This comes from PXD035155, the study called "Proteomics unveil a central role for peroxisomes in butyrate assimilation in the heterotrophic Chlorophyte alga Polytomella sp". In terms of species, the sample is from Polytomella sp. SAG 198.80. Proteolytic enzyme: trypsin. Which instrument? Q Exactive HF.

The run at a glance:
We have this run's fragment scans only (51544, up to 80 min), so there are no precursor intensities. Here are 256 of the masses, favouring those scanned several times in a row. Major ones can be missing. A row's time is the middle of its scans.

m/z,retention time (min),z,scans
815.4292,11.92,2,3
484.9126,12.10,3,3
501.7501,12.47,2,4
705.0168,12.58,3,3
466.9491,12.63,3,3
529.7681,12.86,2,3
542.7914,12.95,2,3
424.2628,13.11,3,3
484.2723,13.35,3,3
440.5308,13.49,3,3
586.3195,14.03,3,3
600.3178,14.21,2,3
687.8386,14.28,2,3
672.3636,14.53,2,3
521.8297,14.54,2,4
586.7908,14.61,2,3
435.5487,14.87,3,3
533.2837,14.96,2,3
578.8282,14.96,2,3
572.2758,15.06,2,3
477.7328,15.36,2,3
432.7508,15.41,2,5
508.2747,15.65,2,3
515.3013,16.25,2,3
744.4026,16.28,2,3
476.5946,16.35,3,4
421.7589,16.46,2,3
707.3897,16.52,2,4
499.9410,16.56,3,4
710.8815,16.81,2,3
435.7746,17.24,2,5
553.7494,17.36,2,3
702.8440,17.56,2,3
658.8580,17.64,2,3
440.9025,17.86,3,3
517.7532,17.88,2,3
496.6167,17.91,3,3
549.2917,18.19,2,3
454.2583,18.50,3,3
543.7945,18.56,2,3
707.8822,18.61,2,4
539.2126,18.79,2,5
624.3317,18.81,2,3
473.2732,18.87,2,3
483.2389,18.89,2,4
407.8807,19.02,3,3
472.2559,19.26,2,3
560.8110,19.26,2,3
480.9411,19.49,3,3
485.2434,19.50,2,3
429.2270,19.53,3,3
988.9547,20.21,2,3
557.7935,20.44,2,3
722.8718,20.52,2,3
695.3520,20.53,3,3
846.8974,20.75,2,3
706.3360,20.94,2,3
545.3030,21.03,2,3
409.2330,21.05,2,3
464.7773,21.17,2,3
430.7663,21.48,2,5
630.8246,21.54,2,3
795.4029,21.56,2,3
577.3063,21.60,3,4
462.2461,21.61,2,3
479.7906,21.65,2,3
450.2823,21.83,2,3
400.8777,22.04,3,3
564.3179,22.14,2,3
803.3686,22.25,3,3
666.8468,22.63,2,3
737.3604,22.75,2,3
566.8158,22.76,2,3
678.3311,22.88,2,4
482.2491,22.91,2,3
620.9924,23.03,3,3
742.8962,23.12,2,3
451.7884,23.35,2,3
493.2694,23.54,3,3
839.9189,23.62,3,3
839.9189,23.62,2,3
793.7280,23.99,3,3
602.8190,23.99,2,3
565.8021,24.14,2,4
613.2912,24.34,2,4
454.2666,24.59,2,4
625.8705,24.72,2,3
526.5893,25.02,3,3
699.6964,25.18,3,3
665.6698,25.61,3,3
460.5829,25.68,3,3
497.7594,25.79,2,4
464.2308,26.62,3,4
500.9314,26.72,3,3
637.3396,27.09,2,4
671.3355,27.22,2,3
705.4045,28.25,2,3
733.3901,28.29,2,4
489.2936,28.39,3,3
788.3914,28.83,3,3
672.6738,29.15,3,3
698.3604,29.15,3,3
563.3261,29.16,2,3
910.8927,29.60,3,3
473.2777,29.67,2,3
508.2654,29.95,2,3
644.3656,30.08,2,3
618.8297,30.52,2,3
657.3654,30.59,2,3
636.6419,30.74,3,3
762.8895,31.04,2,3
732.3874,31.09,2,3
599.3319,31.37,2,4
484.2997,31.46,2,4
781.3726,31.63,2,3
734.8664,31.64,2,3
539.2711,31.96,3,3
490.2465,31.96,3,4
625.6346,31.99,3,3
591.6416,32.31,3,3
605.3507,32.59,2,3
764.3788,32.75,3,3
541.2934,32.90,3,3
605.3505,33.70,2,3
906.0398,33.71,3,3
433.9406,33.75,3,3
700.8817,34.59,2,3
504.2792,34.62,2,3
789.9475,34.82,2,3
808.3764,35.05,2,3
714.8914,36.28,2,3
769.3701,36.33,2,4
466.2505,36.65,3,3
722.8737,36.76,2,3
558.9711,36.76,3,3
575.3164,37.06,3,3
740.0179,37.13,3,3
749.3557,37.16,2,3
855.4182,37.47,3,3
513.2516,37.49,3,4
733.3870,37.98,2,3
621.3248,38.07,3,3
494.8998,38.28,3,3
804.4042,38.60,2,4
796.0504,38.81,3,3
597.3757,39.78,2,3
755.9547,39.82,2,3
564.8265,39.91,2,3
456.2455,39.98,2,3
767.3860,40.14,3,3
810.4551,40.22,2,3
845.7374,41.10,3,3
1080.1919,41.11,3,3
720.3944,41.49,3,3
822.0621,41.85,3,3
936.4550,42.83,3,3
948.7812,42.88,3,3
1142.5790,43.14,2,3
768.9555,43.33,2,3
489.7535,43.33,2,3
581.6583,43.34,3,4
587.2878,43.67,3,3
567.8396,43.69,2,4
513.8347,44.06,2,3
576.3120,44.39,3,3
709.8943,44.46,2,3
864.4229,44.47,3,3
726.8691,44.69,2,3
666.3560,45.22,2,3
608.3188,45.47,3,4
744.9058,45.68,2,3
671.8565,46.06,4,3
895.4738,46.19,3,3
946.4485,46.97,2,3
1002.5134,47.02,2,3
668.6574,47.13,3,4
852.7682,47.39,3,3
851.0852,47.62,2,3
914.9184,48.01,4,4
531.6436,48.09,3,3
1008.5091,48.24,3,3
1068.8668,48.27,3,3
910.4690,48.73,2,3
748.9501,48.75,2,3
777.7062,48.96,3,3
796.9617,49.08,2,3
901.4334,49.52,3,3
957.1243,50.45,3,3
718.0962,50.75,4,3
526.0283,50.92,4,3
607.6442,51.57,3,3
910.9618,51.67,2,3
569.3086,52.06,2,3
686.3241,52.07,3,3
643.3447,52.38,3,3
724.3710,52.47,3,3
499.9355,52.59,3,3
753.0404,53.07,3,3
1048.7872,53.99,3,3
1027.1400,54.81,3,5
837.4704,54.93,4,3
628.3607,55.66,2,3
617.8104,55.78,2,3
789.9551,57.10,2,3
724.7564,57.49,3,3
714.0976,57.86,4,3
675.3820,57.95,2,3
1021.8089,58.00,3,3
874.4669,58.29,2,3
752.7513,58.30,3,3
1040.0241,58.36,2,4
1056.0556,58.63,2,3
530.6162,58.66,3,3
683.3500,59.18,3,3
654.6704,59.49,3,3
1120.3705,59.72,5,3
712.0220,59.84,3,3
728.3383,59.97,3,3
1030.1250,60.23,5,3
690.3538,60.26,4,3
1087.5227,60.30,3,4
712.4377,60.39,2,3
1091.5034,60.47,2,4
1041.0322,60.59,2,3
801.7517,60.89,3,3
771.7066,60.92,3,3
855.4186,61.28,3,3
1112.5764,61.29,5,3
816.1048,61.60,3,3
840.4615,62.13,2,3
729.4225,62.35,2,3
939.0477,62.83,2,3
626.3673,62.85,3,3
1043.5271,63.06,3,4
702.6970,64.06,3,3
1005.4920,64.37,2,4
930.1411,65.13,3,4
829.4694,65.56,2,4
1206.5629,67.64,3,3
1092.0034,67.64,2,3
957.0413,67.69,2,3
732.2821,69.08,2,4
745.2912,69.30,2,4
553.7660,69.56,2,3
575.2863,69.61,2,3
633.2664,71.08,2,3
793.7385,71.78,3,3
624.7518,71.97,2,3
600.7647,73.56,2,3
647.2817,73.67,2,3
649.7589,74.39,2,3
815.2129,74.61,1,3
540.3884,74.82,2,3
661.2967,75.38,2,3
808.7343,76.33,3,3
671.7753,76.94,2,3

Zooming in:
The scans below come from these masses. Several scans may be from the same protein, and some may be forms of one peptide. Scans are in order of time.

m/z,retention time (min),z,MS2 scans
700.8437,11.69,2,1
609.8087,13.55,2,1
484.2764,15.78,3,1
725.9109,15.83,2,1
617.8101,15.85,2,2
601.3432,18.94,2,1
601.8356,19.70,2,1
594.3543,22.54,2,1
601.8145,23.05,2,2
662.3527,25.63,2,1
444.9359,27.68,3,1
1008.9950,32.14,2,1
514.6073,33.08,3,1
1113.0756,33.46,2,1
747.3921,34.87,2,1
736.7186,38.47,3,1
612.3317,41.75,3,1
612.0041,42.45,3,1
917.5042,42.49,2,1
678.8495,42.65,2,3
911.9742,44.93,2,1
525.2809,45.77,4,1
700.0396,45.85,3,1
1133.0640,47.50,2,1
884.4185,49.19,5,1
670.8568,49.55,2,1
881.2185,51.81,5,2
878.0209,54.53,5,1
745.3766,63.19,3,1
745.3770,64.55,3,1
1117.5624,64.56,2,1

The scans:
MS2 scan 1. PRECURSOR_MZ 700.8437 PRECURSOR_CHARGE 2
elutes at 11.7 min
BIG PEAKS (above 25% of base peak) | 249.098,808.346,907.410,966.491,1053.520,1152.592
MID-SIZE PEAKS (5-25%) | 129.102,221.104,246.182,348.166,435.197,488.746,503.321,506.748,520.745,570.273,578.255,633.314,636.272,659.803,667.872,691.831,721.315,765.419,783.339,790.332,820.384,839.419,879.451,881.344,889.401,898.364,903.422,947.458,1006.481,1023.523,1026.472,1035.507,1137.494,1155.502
Ions assigned: 246.18 y2, 503.32 y4, 765.42 y6, 879.45 y7, 966.49 y8, 1053.52 y9, 1152.59 y10, 249.10 b2, 348.17 b3, 435.20 b4, 636.27 b6, 783.34 b7, 898.36 b8, 1026.47 b9, 1155.50 b10, 578.26 b10(2+), 129.10 y1-18, 1035.51 y9-18, 881.34 b8-17, 1137.49 b10-18, 221.10 a2, 691.83 precursor-18(2+)
Shortlist:
* (pyro)-QHVSSNFDKEVK - 0.99
Source protein: Probable acetate kinase (PPAR00522_LOCUS19293, A0A7S0VF08, Polytomella parva)

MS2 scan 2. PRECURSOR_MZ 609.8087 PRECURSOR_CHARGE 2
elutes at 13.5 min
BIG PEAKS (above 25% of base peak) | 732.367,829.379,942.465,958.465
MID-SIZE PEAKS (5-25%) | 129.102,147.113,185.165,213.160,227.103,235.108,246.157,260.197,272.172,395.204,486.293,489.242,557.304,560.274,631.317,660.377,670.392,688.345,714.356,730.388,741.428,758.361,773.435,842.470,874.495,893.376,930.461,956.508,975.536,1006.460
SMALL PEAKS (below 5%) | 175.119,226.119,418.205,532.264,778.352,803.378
Ions assigned: 175.12 y1, 246.16 y2, 418.21 y4, 489.24 y5, 560.27 y6, 631.32 y7, 778.35 y8, 893.38 y9, 1006.46 y10, 213.16 b2, 730.39 b7, 714.36 y8-64, 829.38 y9-64, 942.47 y10-64, 185.17 a2
Shortlist:
* VIIDM(ox)AAAGDAR - 0.99
Source protein: Probable acetate kinase (PPAR00522_LOCUS19293, A0A7S0VF08, Polytomella parva)

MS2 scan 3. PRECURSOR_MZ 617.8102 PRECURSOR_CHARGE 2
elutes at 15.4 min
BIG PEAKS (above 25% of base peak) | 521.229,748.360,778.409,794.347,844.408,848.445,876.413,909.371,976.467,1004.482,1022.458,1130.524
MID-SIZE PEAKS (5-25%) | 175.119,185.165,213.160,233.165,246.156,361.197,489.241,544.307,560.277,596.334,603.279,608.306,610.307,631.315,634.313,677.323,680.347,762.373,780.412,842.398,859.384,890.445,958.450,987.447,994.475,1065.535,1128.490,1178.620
Compared with scan 2, this peptide measures about 16.00 Da heavier. Recurring here: that scan's b2, y1, y2, y5, y6 and y7. Moved by the same mass: that scan's y8 to 794.35, y9 to 909.37, y10 to 1022.46.
Ions assigned: 175.12 y1, 246.16 y2, 489.24 y5, 560.28 y6, 631.32 y7, 794.35 y8, 909.37 y9, 1022.46 y10, 213.16 b2, 185.17 a2
Shortlist:
* VIIDM(diox)AAAGDAR - 0.90
Source protein: Probable acetate kinase (PPAR00522_LOCUS19293, A0A7S0VF08, Polytomella parva)

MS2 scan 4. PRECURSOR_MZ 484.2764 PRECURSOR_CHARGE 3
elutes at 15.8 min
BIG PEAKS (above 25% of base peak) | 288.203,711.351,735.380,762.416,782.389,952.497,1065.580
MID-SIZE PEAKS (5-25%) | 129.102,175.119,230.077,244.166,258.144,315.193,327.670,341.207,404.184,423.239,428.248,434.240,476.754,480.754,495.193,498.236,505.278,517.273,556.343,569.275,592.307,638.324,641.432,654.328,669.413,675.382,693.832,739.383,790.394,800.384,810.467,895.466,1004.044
Ions assigned: 175.12 y1, 288.20 y2, 517.27 y4, 654.33 y5, 327.67 y5(2+), 711.35 y6, 782.39 y7, 895.47 y8, 952.50 y9, 476.75 y9(2+), 1065.58 y10, 556.34 b6, 230.08 int ND, 258.14 int SGL
Shortlist:
* KSGLLGIAGHNDLR - 0.99
Source protein: Probable acetate kinase (PPAR00522_LOCUS19293, A0A7S0VF08, Polytomella parva)

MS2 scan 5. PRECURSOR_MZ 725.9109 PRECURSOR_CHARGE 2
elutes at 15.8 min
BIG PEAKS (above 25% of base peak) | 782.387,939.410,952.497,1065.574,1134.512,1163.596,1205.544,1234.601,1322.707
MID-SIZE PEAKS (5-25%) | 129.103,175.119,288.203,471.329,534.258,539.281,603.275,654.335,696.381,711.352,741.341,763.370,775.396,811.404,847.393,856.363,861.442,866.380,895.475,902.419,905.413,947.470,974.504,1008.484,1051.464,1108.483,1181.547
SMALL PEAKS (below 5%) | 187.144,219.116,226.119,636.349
Same neutral mass as scan 4, at another charge and at about the same time. Recurring here: that scan's y1, y2, y5, y6, y7, y8, y9 and y10.
Ions assigned: 175.12 y1, 288.20 y2, 654.34 y5, 711.35 y6, 782.39 y7, 895.48 y8, 952.50 y9, 1065.57 y10, 1322.71 y13
Shortlist:
* KSGLLGIAGHNDLR - 0.99
Source protein: Probable acetate kinase (PPAR00522_LOCUS19293, A0A7S0VF08, Polytomella parva)

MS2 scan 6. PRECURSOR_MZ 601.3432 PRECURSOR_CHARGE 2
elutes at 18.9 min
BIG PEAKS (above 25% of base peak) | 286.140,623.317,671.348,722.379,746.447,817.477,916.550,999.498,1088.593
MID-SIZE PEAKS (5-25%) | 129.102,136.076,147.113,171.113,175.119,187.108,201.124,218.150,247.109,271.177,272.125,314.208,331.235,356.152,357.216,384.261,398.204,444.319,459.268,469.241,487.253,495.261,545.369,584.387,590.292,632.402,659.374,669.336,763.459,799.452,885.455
Ions assigned: 147.11 y1, 218.15 y2, 331.24 y3, 444.32 y4, 545.37 y5, 632.40 y6, 746.45 y7, 817.48 y8, 916.55 y9, 1088.59 y11, 171.11 b2, 286.14 b3, 129.10 y1-18, 201.12 y2-17, 314.21 y3-17, 272.13 int GDV
Shortlist:
* IGDVANSTLIAK - 0.99
Source protein: Probable acetate kinase (PPAR00522_LOCUS19293, A0A7S0VF08, Polytomella parva)

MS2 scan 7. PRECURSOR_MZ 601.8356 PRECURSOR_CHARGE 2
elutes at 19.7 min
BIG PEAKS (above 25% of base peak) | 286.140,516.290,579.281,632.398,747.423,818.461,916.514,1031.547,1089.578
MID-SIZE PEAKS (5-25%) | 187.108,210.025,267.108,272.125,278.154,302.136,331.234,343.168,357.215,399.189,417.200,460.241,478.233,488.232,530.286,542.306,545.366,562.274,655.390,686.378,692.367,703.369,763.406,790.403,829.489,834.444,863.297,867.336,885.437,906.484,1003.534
Relative to scan 6, the neutral mass is about 0.98 Da heavier. Shared peaks include that scan's b3, y3, y5 and y6. Moved by the same mass: that scan's y7 to 747.42, y8 to 818.46, y11 to 1089.58.
Ions assigned: 331.23 y3, 545.37 y5, 632.40 y6, 747.42 y7, 818.46 y8, 1089.58 y11, 286.14 b3, 272.13 int GDV, 417.20 int N(deam)STL
Shortlist:
* IGDVAN(deam)STLIAK - 0.99
Source protein: Probable acetate kinase (PPAR00522_LOCUS19293, A0A7S0VF08, Polytomella parva)

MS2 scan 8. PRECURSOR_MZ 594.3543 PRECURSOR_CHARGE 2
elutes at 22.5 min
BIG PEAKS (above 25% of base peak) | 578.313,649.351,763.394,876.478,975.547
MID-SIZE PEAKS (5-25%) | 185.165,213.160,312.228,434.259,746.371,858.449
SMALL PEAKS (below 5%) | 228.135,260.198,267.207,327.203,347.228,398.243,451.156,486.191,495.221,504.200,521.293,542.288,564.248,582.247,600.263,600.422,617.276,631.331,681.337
Ions assigned: 260.20 y2, 347.23 y3, 434.26 y4, 521.29 y5, 578.31 y6, 649.35 y7, 763.39 y8, 876.48 y9, 975.55 y10, 213.16 b2, 312.23 b3, 746.37 y8-17, 185.17 a2, 228.14 int LN, 327.20 int VLN
Shortlist:
* VLVLNAGSSSLK - 0.99
Source protein: Probable acetate kinase (PPAR00522_LOCUS19293, A0A7S0VF08, Polytomella parva)

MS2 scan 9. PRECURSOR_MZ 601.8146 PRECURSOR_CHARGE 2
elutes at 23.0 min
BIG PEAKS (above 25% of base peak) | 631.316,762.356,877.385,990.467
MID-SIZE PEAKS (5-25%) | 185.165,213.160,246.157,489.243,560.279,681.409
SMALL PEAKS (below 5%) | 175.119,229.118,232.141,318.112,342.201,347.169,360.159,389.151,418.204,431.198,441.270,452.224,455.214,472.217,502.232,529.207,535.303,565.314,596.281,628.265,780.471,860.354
Compared with scan 2, this peptide measures about 15.99 Da lighter. Shared peaks include that scan's b2, y1, y2, y4, y5, y6 and y7. Moved by the same mass: that scan's y8 to 762.36, y9 to 877.39, y10 to 990.47.
Ions assigned: 175.12 y1, 246.16 y2, 418.20 y4, 489.24 y5, 560.28 y6, 631.32 y7, 762.36 y8, 877.39 y9, 990.47 y10, 213.16 b2, 441.27 b4, 472.22 y5-17, 860.35 y9-17, 185.17 a2, 229.12 int ID, 318.11 int DMA, 342.20 int IID, 360.16 int IDM, 389.15 int DMAA, 431.20 int IDMA
Shortlist:
* VIIDMAAAGDAR - 0.99
Source protein: Probable acetate kinase (PPAR00522_LOCUS19293, A0A7S0VF08, Polytomella parva)

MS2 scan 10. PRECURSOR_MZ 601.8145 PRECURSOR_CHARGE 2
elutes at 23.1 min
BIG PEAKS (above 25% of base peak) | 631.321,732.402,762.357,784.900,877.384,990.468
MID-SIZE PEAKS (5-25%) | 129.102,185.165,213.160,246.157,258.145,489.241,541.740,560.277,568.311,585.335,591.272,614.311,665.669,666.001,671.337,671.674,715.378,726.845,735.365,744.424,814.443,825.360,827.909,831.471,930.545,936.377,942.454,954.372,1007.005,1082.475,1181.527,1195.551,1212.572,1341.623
Same precursor as scan 9 and at about the same time. Shared peaks include scan 9's b2, y2, y5, y6, y7, y8, y9 and y10.
Ions assigned: 246.16 y2, 489.24 y5, 560.28 y6, 631.32 y7, 762.36 y8, 877.38 y9, 990.47 y10, 213.16 b2, 185.17 a2
Shortlist:
* VIIDMAAAGDAR - 0.99
Source protein: Probable acetate kinase (PPAR00522_LOCUS19293, A0A7S0VF08, Polytomella parva)

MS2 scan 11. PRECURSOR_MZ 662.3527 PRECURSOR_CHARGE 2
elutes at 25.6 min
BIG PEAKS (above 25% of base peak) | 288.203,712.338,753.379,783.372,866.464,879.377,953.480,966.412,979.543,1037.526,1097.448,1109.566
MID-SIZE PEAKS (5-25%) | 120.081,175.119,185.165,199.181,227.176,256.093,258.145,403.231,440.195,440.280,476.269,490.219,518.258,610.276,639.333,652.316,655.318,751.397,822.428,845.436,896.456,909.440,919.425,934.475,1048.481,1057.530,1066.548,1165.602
Ions assigned: 175.12 y1, 288.20 y2, 403.23 y3, 518.26 y4, 655.32 y5, 712.34 y6, 783.37 y7, 896.46 y8, 953.48 y9, 258.15 b3
Shortlist:
* SGLLGIAGHN(deam)DLR - 0.99
Source protein: Probable acetate kinase (PPAR00522_LOCUS19293, A0A7S0VF08, Polytomella parva)

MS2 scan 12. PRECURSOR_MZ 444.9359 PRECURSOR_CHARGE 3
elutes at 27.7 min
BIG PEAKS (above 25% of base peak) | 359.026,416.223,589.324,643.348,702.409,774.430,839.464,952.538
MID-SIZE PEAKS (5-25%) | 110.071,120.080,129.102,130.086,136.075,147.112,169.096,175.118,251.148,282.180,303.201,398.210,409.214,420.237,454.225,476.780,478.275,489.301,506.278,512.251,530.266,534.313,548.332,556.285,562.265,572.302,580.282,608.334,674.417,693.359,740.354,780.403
Ions assigned: 147.11 y1, 589.32 y5, 702.41 y6, 839.46 y7, 420.24 y7(2+), 476.78 y8(2+), 169.10 b2, 282.18 b3, 129.10 y1-18, 130.09 y1-17, 572.30 y5-17, 110.07 imm(H)
Shortlist:
* PALVLHLQNSLK - 0.99
Source protein: Probable acetate kinase (PPAR00522_LOCUS19293, A0A7S0VF08, Polytomella parva)

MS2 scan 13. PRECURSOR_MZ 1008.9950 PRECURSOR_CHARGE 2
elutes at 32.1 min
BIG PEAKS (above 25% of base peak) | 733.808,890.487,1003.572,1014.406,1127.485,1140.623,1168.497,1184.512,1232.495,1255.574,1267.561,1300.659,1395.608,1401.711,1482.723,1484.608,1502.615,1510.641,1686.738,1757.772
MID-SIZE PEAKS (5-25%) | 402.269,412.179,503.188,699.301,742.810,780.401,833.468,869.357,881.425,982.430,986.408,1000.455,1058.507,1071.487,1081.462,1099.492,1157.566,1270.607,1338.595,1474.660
Ions assigned: 402.27 y4, 833.47 y9, 890.49 y10, 1003.57 y11, 1140.62 y12, 1300.66 y13, 1401.71 y14, 503.19 b4, 1014.41 b8, 1127.49 b9, 1184.51 b10, 1502.62 b14, 1686.74 b16, 1757.77 b17, 699.30 b6-18, 1484.61 b14-18, 742.81 b14-18(2+), 986.41 a8, 1099.49 a9
Shortlist:
* DLNC(cam)ITC(cam)HLGSGSSIAAIK - 0.99
Source protein: Probable acetate kinase (PPAR00522_LOCUS19293, A0A7S0VF08, Polytomella parva)

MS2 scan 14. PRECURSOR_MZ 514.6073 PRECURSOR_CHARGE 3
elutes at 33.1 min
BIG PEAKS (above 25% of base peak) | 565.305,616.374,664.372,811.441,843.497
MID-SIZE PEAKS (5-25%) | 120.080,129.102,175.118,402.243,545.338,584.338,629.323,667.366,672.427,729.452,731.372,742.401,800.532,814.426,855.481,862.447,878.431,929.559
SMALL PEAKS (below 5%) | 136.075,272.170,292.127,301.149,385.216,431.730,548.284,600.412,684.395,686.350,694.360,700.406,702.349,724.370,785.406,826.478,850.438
Ions assigned: 175.12 y1, 402.24 y3, 565.31 y4, 664.37 y5, 811.44 y6, 584.34 b6, 731.37 b7, 878.43 b8, 385.22 y3-17, 548.28 y4-17, 850.44 a8, 292.13 int YQ, 120.08 imm(F), 136.08 imm(Y)
Shortlist:
* GKLGLDM(ox)FVYQVR - 0.98
Source protein: Probable acetate kinase (PPAR00522_LOCUS19293, A0A7S0VF08, Polytomella parva)
Probable second peptide in the scan: SVNLASLVAR/2 at m/z 515.30, with 301.15 b3, 545.34 y5, 616.37 y6, 729.45 y7, 843.50 y8

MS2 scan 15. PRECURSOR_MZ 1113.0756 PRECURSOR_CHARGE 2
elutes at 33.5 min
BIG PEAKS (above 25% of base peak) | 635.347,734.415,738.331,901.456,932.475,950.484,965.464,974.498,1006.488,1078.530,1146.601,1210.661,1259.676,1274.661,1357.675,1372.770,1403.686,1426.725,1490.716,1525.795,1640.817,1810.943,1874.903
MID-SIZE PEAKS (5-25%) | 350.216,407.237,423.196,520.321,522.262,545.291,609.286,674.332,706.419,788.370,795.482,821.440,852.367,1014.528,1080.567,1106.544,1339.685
Ions assigned: 522.26 y4, 609.29 y5, 738.33 y6, 852.37 y7, 965.46 y8, 1078.53 y9, 1274.66 y11, 1403.69 y12, 1490.72 y13, 1874.90 y17, 1006.49 y18(2+), 350.22 b3, 407.24 b4, 520.32 b5, 635.35 b6, 734.42 b7, 821.44 b8, 950.48 b9, 1146.60 b11, 1259.68 b12, 1372.77 b13, 545.29 y5-64, 674.33 y6-64, 788.37 y7-64, 901.46 y8-64, 1210.66 y11-64, 1426.73 y13-64, 1525.80 y14-64, 1640.82 y15-64, 974.50 y18-64(2+), 932.48 b9-18, 706.42 a7, 1080.57 precursor-64(2+), 423.20 int HGLD
Shortlist:
* IVHGLDVSEPVLLNESM(ox)VEK as its M+1 isotope - 0.99
Source protein: Probable acetate kinase (PPAR00522_LOCUS19293, A0A7S0VF08, Polytomella parva)

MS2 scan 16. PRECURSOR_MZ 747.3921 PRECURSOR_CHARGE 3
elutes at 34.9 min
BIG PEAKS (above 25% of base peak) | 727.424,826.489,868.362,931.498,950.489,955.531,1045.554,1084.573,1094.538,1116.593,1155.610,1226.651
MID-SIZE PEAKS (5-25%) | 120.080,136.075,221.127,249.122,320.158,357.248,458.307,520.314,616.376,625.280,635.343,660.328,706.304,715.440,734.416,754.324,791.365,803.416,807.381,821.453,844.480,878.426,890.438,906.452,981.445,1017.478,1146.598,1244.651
Ions assigned: 625.28 y5, 754.32 y6, 868.36 y7, 981.45 y8, 1094.54 y9, 803.42 y14(2+), 520.31 b5, 635.34 b6, 734.42 b7, 821.45 b8, 950.49 b9, 1146.60 b11
Shortlist:
* IVHGLDVSEPVLLNESM(diox)VEK - 0.85
Source protein: Probable acetate kinase (PPAR00522_LOCUS19293, A0A7S0VF08, Polytomella parva)

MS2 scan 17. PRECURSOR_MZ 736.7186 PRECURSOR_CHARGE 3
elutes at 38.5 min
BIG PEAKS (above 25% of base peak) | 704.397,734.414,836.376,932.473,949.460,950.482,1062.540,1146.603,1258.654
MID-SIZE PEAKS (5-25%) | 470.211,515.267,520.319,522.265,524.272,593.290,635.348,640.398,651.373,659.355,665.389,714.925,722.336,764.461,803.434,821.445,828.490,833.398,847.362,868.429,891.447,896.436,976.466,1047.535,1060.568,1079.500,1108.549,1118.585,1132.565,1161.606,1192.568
Against scan 16, this peptide measures about 32.02 Da lighter. Recurring here: that scan's b5, b6, b7, b8, b9 and b11. Shifted by that mass: scan 16's y9 to 1062.54.
Ions assigned: 593.29 y5, 722.34 y6, 836.38 y7, 949.46 y8, 1062.54 y9, 1161.61 y10, 1258.65 y11, 520.32 b5, 635.35 b6, 734.41 b7, 821.45 b8, 950.48 b9, 1047.54 b10, 524.27 b10(2+), 1146.60 b11, 803.43 b8-18, 932.47 b9-18, 515.27 b10-18(2+)
Shortlist:
* IVHGLDVSEPVLLNESMVEK - 0.99
Source protein: Probable acetate kinase (PPAR00522_LOCUS19293, A0A7S0VF08, Polytomella parva)

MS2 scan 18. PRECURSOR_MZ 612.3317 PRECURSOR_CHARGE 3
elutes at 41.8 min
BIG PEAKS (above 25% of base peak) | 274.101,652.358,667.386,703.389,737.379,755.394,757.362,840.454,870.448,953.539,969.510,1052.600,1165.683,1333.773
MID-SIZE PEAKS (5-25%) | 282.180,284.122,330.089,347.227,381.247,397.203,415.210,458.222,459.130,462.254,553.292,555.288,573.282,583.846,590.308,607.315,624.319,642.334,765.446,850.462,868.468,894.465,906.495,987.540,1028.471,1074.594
Ions assigned: 347.23 y3, 462.25 y4, 590.31 y5, 703.39 y6, 840.45 y7, 953.54 y8, 1052.60 y9, 1165.68 y10, 1333.77 y12, 667.39 y12(2+), 274.10 b3, 573.28 y5-17, 282.18 int PAL, 284.12 int DPA, 381.25 int PALV, 397.20 int IDPA
Shortlist:
* TGDIDPALVLHLQN(deam)SLK - 0.98
Source protein: Probable acetate kinase (PPAR00522_LOCUS19293, A0A7S0VF08, Polytomella parva)

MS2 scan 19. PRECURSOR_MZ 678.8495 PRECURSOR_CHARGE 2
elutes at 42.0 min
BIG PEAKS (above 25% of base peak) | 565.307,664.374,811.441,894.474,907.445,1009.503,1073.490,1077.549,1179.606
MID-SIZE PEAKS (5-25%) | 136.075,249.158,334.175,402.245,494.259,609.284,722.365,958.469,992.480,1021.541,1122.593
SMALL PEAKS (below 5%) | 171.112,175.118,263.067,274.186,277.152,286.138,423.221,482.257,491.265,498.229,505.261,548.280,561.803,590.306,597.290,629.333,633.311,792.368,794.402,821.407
Relative to scan 14, this peptide measures about 185.12 Da lighter. Recurring here: that scan's y1, y3, y4, y5 and y6.
Ions assigned: 175.12 y1, 274.19 y2, 402.25 y3, 565.31 y4, 664.37 y5, 811.44 y6, 958.47 y7, 171.11 b2, 548.28 y4-17, 894.47 y7-64, 1009.50 y8-64, 1122.59 y9-64, 1179.61 y10-64, 482.26 b5-64, 286.14 int GLD, 136.08 imm(Y)
Shortlist:
* LGLDM(ox)FVYQVR - 0.99
Source protein: Probable acetate kinase (PPAR00522_LOCUS19293, A0A7S0VF08, Polytomella parva)

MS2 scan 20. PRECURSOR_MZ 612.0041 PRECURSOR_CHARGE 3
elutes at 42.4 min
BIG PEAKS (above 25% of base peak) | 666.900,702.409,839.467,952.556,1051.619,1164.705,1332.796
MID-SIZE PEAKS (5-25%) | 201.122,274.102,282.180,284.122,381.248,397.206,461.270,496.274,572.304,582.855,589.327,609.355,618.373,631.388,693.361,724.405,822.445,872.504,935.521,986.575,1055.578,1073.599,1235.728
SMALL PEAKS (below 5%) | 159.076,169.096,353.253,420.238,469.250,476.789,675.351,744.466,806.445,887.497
Against scan 18, the neutral mass is about 0.98 Da lighter. The peaks in common include scan 18's b3. Moved by the same mass: that scan's y4 to 461.27, y5 to 589.33, y6 to 702.41, y7 to 839.47, y8 to 952.56.
Ions assigned: 461.27 y4, 589.33 y5, 702.41 y6, 839.47 y7, 420.24 y7(2+), 952.56 y8, 1051.62 y9, 1164.71 y10, 582.86 y10(2+), 1235.73 y11, 618.37 y11(2+), 1332.80 y12, 666.90 y12(2+), 724.41 y13(2+), 159.08 b2, 274.10 b3, 572.30 y5-17, 822.45 y7-17, 935.52 y8-17, 169.10 int PA, 201.12 int SL, 282.18 int PAL, 284.12 int DPA, 381.25 int PALV, 397.21 int IDPA, 631.39 int PALVLH
Shortlist:
* TGDIDPALVLHLQNSLK - 0.99
Source protein: Probable acetate kinase (PPAR00522_LOCUS19293, A0A7S0VF08, Polytomella parva)

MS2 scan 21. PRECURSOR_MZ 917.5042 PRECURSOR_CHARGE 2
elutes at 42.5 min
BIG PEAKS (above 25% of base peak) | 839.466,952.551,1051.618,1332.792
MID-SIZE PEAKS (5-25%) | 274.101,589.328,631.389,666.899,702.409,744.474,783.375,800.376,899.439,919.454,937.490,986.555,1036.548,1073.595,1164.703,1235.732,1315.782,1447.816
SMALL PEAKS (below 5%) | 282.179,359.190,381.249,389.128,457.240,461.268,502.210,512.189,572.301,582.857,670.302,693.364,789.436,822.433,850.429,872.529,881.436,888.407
The same neutral mass as scan 20, in a different charge state and at about the same time. The peaks in common include scan 20's y7, y8, y9, y10, y10(2+), y11, y12 and y12(2+).
Ions assigned: 461.27 y4, 589.33 y5, 702.41 y6, 839.47 y7, 952.55 y8, 1051.62 y9, 1164.70 y10, 582.86 y10(2+), 1235.73 y11, 1332.79 y12, 666.90 y12(2+), 1447.82 y13, 274.10 b3, 502.21 b5, 670.30 b7, 783.38 b8, 572.30 y5-17, 822.43 y7-17, 282.18 int PAL, 381.25 int PALV, 631.39 int PALVLH
Shortlist:
* TGDIDPALVLHLQNSLK - 0.99
Source protein: Probable acetate kinase (PPAR00522_LOCUS19293, A0A7S0VF08, Polytomella parva)

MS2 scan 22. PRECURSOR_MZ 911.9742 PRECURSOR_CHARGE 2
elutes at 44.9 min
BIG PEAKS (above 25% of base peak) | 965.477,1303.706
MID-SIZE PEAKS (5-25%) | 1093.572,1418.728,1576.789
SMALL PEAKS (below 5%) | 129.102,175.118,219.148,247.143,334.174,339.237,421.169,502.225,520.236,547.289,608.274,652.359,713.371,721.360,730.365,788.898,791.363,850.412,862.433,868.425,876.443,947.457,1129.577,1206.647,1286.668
Ions assigned: 175.12 y1, 608.27 y6, 721.36 y7, 868.43 y8, 965.48 y9, 1093.57 y10, 547.29 y10(2+), 1206.65 y11, 1303.71 y12, 652.36 y12(2+), 1418.73 y13, 1576.79 y15, 788.90 y15(2+), 862.43 y16(2+), 247.14 b2, 334.17 b3, 520.24 b5, 730.37 b7, 850.41 y8-18, 947.46 y9-18, 1286.67 y12-17, 502.23 b5-18, 219.15 a2, 339.24 int PLK, 421.17 int FSAD
Shortlist:
* VFSADPLKPFIGGGFDR - 0.99
Source protein: Probable acetate kinase (PPAR00522_LOCUS19293, A0A7S0VF08, Polytomella parva)

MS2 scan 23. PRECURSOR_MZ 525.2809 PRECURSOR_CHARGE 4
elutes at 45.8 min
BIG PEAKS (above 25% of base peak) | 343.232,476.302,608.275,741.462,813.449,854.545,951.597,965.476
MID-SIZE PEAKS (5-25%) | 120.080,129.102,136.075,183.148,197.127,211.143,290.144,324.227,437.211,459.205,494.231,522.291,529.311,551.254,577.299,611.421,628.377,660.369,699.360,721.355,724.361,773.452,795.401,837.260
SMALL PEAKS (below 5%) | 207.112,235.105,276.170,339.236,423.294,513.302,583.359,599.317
Compared with scan 22, the neutral mass is about 275.16 Da heavier. Recurring here: scan 22's y6, y7 and y9. Moved by the same mass: scan 22's b5 to 795.40 (b7 here).
Ions assigned: 290.14 y2, 437.21 y3, 494.23 y4, 551.25 y5, 608.28 y6, 721.36 y7, 965.48 y9, 276.17 b2, 795.40 b7, 339.24 int PLK, 583.36 int PLKPF, 120.08 imm(F)
Shortlist:
* FKVFSADPLKPFIGGGFDR - 0.98
Source protein: Probable acetate kinase (PPAR00522_LOCUS19293, A0A7S0VF08, Polytomella parva)

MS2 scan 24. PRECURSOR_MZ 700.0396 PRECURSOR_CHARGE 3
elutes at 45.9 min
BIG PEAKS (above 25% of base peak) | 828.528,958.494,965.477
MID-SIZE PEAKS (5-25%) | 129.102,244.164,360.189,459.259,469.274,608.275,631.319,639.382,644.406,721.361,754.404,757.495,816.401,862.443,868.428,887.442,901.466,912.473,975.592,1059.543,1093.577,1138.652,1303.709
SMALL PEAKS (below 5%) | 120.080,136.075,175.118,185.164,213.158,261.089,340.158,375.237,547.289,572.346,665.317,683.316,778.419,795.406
The same neutral mass as scan 23, at another charge and at about the same time. Recurring here: scan 23's b7, y6, y7 and y9.
Ions assigned: 175.12 y1, 608.28 y6, 721.36 y7, 868.43 y8, 965.48 y9, 1093.58 y10, 547.29 y10(2+), 1303.71 y12, 862.44 y16(2+), 375.24 b3, 795.41 b7, 120.08 imm(F)
Shortlist:
* FKVFSADPLKPFIGGGFDR - 0.90
Source protein: Probable acetate kinase (PPAR00522_LOCUS19293, A0A7S0VF08, Polytomella parva)

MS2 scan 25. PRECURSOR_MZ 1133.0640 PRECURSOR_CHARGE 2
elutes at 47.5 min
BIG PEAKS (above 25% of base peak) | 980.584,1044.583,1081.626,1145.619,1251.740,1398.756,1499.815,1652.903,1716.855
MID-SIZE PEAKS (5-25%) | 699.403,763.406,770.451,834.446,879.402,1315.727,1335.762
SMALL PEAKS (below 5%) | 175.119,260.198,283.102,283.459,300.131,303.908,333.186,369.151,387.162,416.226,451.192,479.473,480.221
Ions assigned: 175.12 y1, 333.19 y3, 480.22 y4, 763.41 y7, 834.45 y8, 1044.58 y10, 1145.62 y11, 1315.73 y13, 300.13 b3, 387.16 b4, 416.23 y4-64, 770.45 y8-64, 980.58 y10-64, 1081.63 y11-64, 1251.74 y13-64, 1499.82 y15-64, 283.10 b3-17, 369.15 b4-18
Shortlist:
* NGQSVDTTM(ox)GLTPLAGLIM(ox)GTR - 0.90
Source protein: Probable acetate kinase (PPAR00522_LOCUS19293, A0A7S0VF08, Polytomella parva)

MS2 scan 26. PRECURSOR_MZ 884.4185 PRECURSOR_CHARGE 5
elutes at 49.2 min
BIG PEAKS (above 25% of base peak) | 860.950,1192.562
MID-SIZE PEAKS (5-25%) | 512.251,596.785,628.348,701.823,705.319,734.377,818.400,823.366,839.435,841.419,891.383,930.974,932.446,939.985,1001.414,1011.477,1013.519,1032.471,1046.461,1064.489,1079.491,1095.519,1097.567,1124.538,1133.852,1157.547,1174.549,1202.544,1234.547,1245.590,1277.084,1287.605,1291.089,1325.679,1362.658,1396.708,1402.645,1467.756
Ions assigned: 705.32 y5, 818.40 y6, 932.45 y7, 1095.52 y8, 1192.56 y9, 596.79 y9(2+), 1362.66 y11, 1174.55 y9-18, 628.35 b6-18, 839.44 b8-18
Shortlist:
* QIFGTVPNVGVFDTAYHQTM(ox)PAHAFM(ox)YGLPYNLYEEHK - 0.60
Source protein: Probable acetate kinase (PPAR00522_LOCUS19293, A0A7S0VF08, Polytomella parva), if the peptide is right

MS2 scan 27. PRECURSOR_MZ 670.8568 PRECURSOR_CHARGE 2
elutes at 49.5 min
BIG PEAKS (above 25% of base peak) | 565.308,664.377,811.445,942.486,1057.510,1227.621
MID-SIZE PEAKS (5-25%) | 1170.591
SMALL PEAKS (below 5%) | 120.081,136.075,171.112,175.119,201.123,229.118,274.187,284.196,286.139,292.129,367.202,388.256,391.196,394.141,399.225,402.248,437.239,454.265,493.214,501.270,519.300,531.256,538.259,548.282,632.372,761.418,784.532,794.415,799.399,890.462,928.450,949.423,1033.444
Compared with scan 19, this peptide measures about 15.99 Da lighter. Shared peaks include that scan's b2, y1, y2, y3, y4, y5 and y6. Shifted by that mass: that scan's y7 to 942.49.
Ions assigned: 175.12 y1, 274.19 y2, 402.25 y3, 565.31 y4, 664.38 y5, 811.45 y6, 942.49 y7, 1057.51 y8, 1170.59 y9, 1227.62 y10, 171.11 b2, 284.20 b3, 399.23 b4, 548.28 y4-17, 794.42 y6-17, 201.12 int LD-28, 229.12 int LD, 286.14 int GLD, 292.13 int YQ, 391.20 int VYQ, 394.14 int DMF, 493.21 int DMFV, 120.08 imm(F), 136.08 imm(Y)
Shortlist:
* LGLDMFVYQVR - 0.99
Source protein: Probable acetate kinase (PPAR00522_LOCUS19293, A0A7S0VF08, Polytomella parva)

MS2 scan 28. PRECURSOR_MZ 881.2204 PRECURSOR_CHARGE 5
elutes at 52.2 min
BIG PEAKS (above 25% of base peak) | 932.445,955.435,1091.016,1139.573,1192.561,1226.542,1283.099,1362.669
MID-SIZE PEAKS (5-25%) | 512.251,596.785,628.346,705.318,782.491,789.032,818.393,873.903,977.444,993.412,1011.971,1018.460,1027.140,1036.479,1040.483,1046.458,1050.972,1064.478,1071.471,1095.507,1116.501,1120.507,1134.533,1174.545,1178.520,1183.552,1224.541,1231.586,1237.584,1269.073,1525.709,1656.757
Ions assigned: 705.32 y5, 818.39 y6, 932.45 y7, 1095.51 y8, 1192.56 y9, 596.79 y9(2+), 1362.67 y11, 1525.71 y12, 1656.76 y13, 1174.55 y9-18, 628.35 b6-18
Shortlist:
* QIFGTVPNVGVFDTAYHQTM(ox)PAHAFMYGLPYNLYEEHK - 0.55
* QIFGTVPNVGVFDTAYHQTMPAHAFM(ox)YGLPYNLYEEHK - 0.05
Localization is not certain.
Source protein: Probable acetate kinase (PPAR00522_LOCUS19293, A0A7S0VF08, Polytomella parva), if the peptide is right

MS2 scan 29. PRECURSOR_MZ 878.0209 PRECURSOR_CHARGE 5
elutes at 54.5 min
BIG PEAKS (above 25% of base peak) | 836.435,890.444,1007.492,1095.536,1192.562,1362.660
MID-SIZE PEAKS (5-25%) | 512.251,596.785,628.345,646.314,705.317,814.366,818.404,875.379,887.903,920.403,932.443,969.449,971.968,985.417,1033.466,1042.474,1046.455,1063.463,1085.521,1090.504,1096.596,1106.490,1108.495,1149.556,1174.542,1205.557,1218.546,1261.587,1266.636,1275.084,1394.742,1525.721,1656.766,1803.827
Ions assigned: 705.32 y5, 818.40 y6, 932.44 y7, 1192.56 y9, 596.79 y9(2+), 1362.66 y11, 1525.72 y12, 1656.77 y13, 1803.83 y14, 1090.50 y18(2+), 1174.54 y9-18, 1033.47 y17-17(2+), 1261.59 y21-18(2+), 628.35 b6-18
Shortlist:
* QIFGTVPNVGVFDTAYHQTMPAHAFMYGLPYNLYEEHK - 0.60
Source protein: Probable acetate kinase (PPAR00522_LOCUS19293, A0A7S0VF08, Polytomella parva), if the peptide is right

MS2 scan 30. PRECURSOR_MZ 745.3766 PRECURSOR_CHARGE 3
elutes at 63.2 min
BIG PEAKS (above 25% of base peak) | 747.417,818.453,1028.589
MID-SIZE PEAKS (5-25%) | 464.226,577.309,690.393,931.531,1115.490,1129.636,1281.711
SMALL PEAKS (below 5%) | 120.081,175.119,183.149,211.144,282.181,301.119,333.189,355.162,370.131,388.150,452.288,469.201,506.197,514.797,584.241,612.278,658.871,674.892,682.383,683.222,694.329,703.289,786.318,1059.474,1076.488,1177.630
Ions assigned: 175.12 y1, 333.19 y3, 464.23 y4, 577.31 y5, 690.39 y6, 747.42 y7, 818.45 y8, 931.53 y9, 1028.59 y10, 514.80 y10(2+), 1129.64 y11, 301.12 b3, 388.15 b4, 703.29 b7, 1281.71 y13-18, 370.13 b4-18, 469.20 b5-18, 786.32 b8-18, 183.15 int PL-28, 211.14 int PL, 282.18 int PLA, 452.29 int PLAGL
Shortlist:
* N(deam)GQSVDTTMGLTPLAGLIMGTR - 0.95
Source protein: Probable acetate kinase (PPAR00522_LOCUS19293, A0A7S0VF08, Polytomella parva)

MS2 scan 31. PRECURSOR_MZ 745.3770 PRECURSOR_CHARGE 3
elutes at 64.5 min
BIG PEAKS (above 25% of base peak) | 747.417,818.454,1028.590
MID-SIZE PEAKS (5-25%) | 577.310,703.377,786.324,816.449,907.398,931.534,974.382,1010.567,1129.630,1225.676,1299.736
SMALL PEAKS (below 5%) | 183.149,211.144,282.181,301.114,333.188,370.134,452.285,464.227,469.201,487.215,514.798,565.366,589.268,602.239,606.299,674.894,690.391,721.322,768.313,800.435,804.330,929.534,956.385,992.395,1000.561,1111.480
Same precursor as scan 30. The peaks in common include that scan's y5, y6, y7, y8, y9, y10, y10(2+) and y11.
Ions assigned: 333.19 y3, 464.23 y4, 577.31 y5, 690.39 y6, 747.42 y7, 818.45 y8, 931.53 y9, 1028.59 y10, 514.80 y10(2+), 1129.63 y11, 1299.74 y13, 301.11 b3, 487.22 b5, 602.24 b6, 804.33 b8, 992.40 b10, 800.44 y8-18, 1010.57 y10-18, 370.13 b4-18, 469.20 b5-18, 786.32 b8-18, 974.38 b10-18, 183.15 int PL-28, 211.14 int PL, 282.18 int PLA, 452.29 int PLAGL, 565.37 int PLAGLI
Shortlist:
* N(deam)GQSVDTTMGLTPLAGLIMGTR - 0.95
Source protein: Probable acetate kinase (PPAR00522_LOCUS19293, A0A7S0VF08, Polytomella parva)

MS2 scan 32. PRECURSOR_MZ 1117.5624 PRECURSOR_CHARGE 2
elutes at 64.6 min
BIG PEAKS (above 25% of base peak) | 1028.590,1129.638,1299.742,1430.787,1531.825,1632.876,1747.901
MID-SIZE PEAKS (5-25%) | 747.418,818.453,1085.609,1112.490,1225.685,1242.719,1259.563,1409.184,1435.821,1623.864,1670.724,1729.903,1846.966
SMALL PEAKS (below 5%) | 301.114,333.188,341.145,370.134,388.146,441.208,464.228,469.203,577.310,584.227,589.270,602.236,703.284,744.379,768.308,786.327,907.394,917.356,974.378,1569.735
Same neutral mass as scan 31, in a different charge state and at about the same time. The peaks in common include that scan's y3, y4, y5, y7, y8, y10, y11 and y13.
Ions assigned: 333.19 y3, 464.23 y4, 577.31 y5, 747.42 y7, 818.45 y8, 1028.59 y10, 1129.64 y11, 1242.72 y12, 1299.74 y13, 1430.79 y14, 1531.83 y15, 1632.88 y16, 1747.90 y17, 1846.97 y18, 301.11 b3, 388.15 b4, 602.24 b6, 703.28 b7, 1225.69 y12-17, 1729.90 y17-18, 370.13 b4-18, 469.20 b5-18, 584.23 b6-18, 786.33 b8-18, 917.36 b9-18, 974.38 b10-18
Shortlist:
* N(deam)GQSVDTTMGLTPLAGLIMGTR - 0.95
Source protein: Probable acetate kinase (PPAR00522_LOCUS19293, A0A7S0VF08, Polytomella parva)

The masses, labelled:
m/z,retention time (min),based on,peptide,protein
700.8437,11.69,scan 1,(pyro)-QHVSSNFDKEVK,Probable acetate kinase (A0A7S0VF08)
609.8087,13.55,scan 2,VIIDM(ox)AAAGDAR,Probable acetate kinase (A0A7S0VF08)
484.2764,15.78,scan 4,KSGLLGIAGHNDLR,Probable acetate kinase (A0A7S0VF08)
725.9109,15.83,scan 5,KSGLLGIAGHNDLR,Probable acetate kinase (A0A7S0VF08)
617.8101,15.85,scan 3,VIIDM(diox)AAAGDAR,Probable acetate kinase (A0A7S0VF08)
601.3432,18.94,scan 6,IGDVANSTLIAK,Probable acetate kinase (A0A7S0VF08)
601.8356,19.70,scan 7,IGDVAN(deam)STLIAK,Probable acetate kinase (A0A7S0VF08)
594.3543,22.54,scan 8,VLVLNAGSSSLK,Probable acetate kinase (A0A7S0VF08)
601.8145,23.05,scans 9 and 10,VIIDMAAAGDAR,Probable acetate kinase (A0A7S0VF08)
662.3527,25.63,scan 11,SGLLGIAGHN(deam)DLR,Probable acetate kinase (A0A7S0VF08)
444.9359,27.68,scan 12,PALVLHLQNSLK,Probable acetate kinase (A0A7S0VF08)
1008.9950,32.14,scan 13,DLNC(cam)ITC(cam)HLGSGSSIAAIK,Probable acetate kinase (A0A7S0VF08)
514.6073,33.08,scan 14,GKLGLDM(ox)FVYQVR,Probable acetate kinase (A0A7S0VF08)
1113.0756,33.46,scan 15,IVHGLDVSEPVLLNESM(ox)VEK as its M+1 isotope,Probable acetate kinase (A0A7S0VF08)
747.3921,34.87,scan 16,IVHGLDVSEPVLLNESM(diox)VEK,Probable acetate kinase (A0A7S0VF08)
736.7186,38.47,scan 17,IVHGLDVSEPVLLNESMVEK,Probable acetate kinase (A0A7S0VF08)
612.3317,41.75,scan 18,TGDIDPALVLHLQN(deam)SLK,Probable acetate kinase (A0A7S0VF08)
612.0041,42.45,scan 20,TGDIDPALVLHLQNSLK,Probable acetate kinase (A0A7S0VF08)
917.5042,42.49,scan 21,TGDIDPALVLHLQNSLK,Probable acetate kinase (A0A7S0VF08)
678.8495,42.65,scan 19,LGLDM(ox)FVYQVR,Probable acetate kinase (A0A7S0VF08)
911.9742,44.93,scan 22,VFSADPLKPFIGGGFDR,Probable acetate kinase (A0A7S0VF08)
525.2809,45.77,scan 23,FKVFSADPLKPFIGGGFDR,Probable acetate kinase (A0A7S0VF08)
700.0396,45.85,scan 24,FKVFSADPLKPFIGGGFDR,Probable acetate kinase (A0A7S0VF08)
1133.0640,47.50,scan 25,NGQSVDTTM(ox)GLTPLAGLIM(ox)GTR,Probable acetate kinase (A0A7S0VF08)
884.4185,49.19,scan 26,QIFGTVPNVGVFDTAYHQTM(ox)PAHAFM(ox)YGLPYNLYEEHK (uncertain),"Probable acetate kinase (A0A7S0VF08), if the peptide is right"
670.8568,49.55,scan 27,LGLDMFVYQVR,Probable acetate kinase (A0A7S0VF08)
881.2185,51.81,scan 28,QIFGTVPNVGVFDTAYHQTM(ox)PAHAFMYGLPYNLYEEHK (uncertain),"Probable acetate kinase (A0A7S0VF08), if the peptide is right"
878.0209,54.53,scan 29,QIFGTVPNVGVFDTAYHQTMPAHAFMYGLPYNLYEEHK (uncertain),"Probable acetate kinase (A0A7S0VF08), if the peptide is right"
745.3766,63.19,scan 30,N(deam)GQSVDTTMGLTPLAGLIMGTR,Probable acetate kinase (A0A7S0VF08)
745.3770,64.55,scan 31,N(deam)GQSVDTTMGLTPLAGLIMGTR,Probable acetate kinase (A0A7S0VF08)
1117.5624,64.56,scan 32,N(deam)GQSVDTTMGLTPLAGLIMGTR,Probable acetate kinase (A0A7S0VF08)

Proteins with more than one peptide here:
- Scans 1, 2, 3, 4, 5, 6, 7, 8, 9, 10, 11, 12, 13, 14, 15, 16, 17, 18, 19, 20, 21, 22, 23, 24, 25, 27, 30, 31 and 32: 15 peptides of Probable acetate kinase (PPAR00522_LOCUS19293, A0A7S0VF08, Polytomella parva). These scans cover residues 12-54, 86-97, 103-122, 211-268 and 281-319 of its 412 residues. Scans 26, 28 and 29 may belong here too.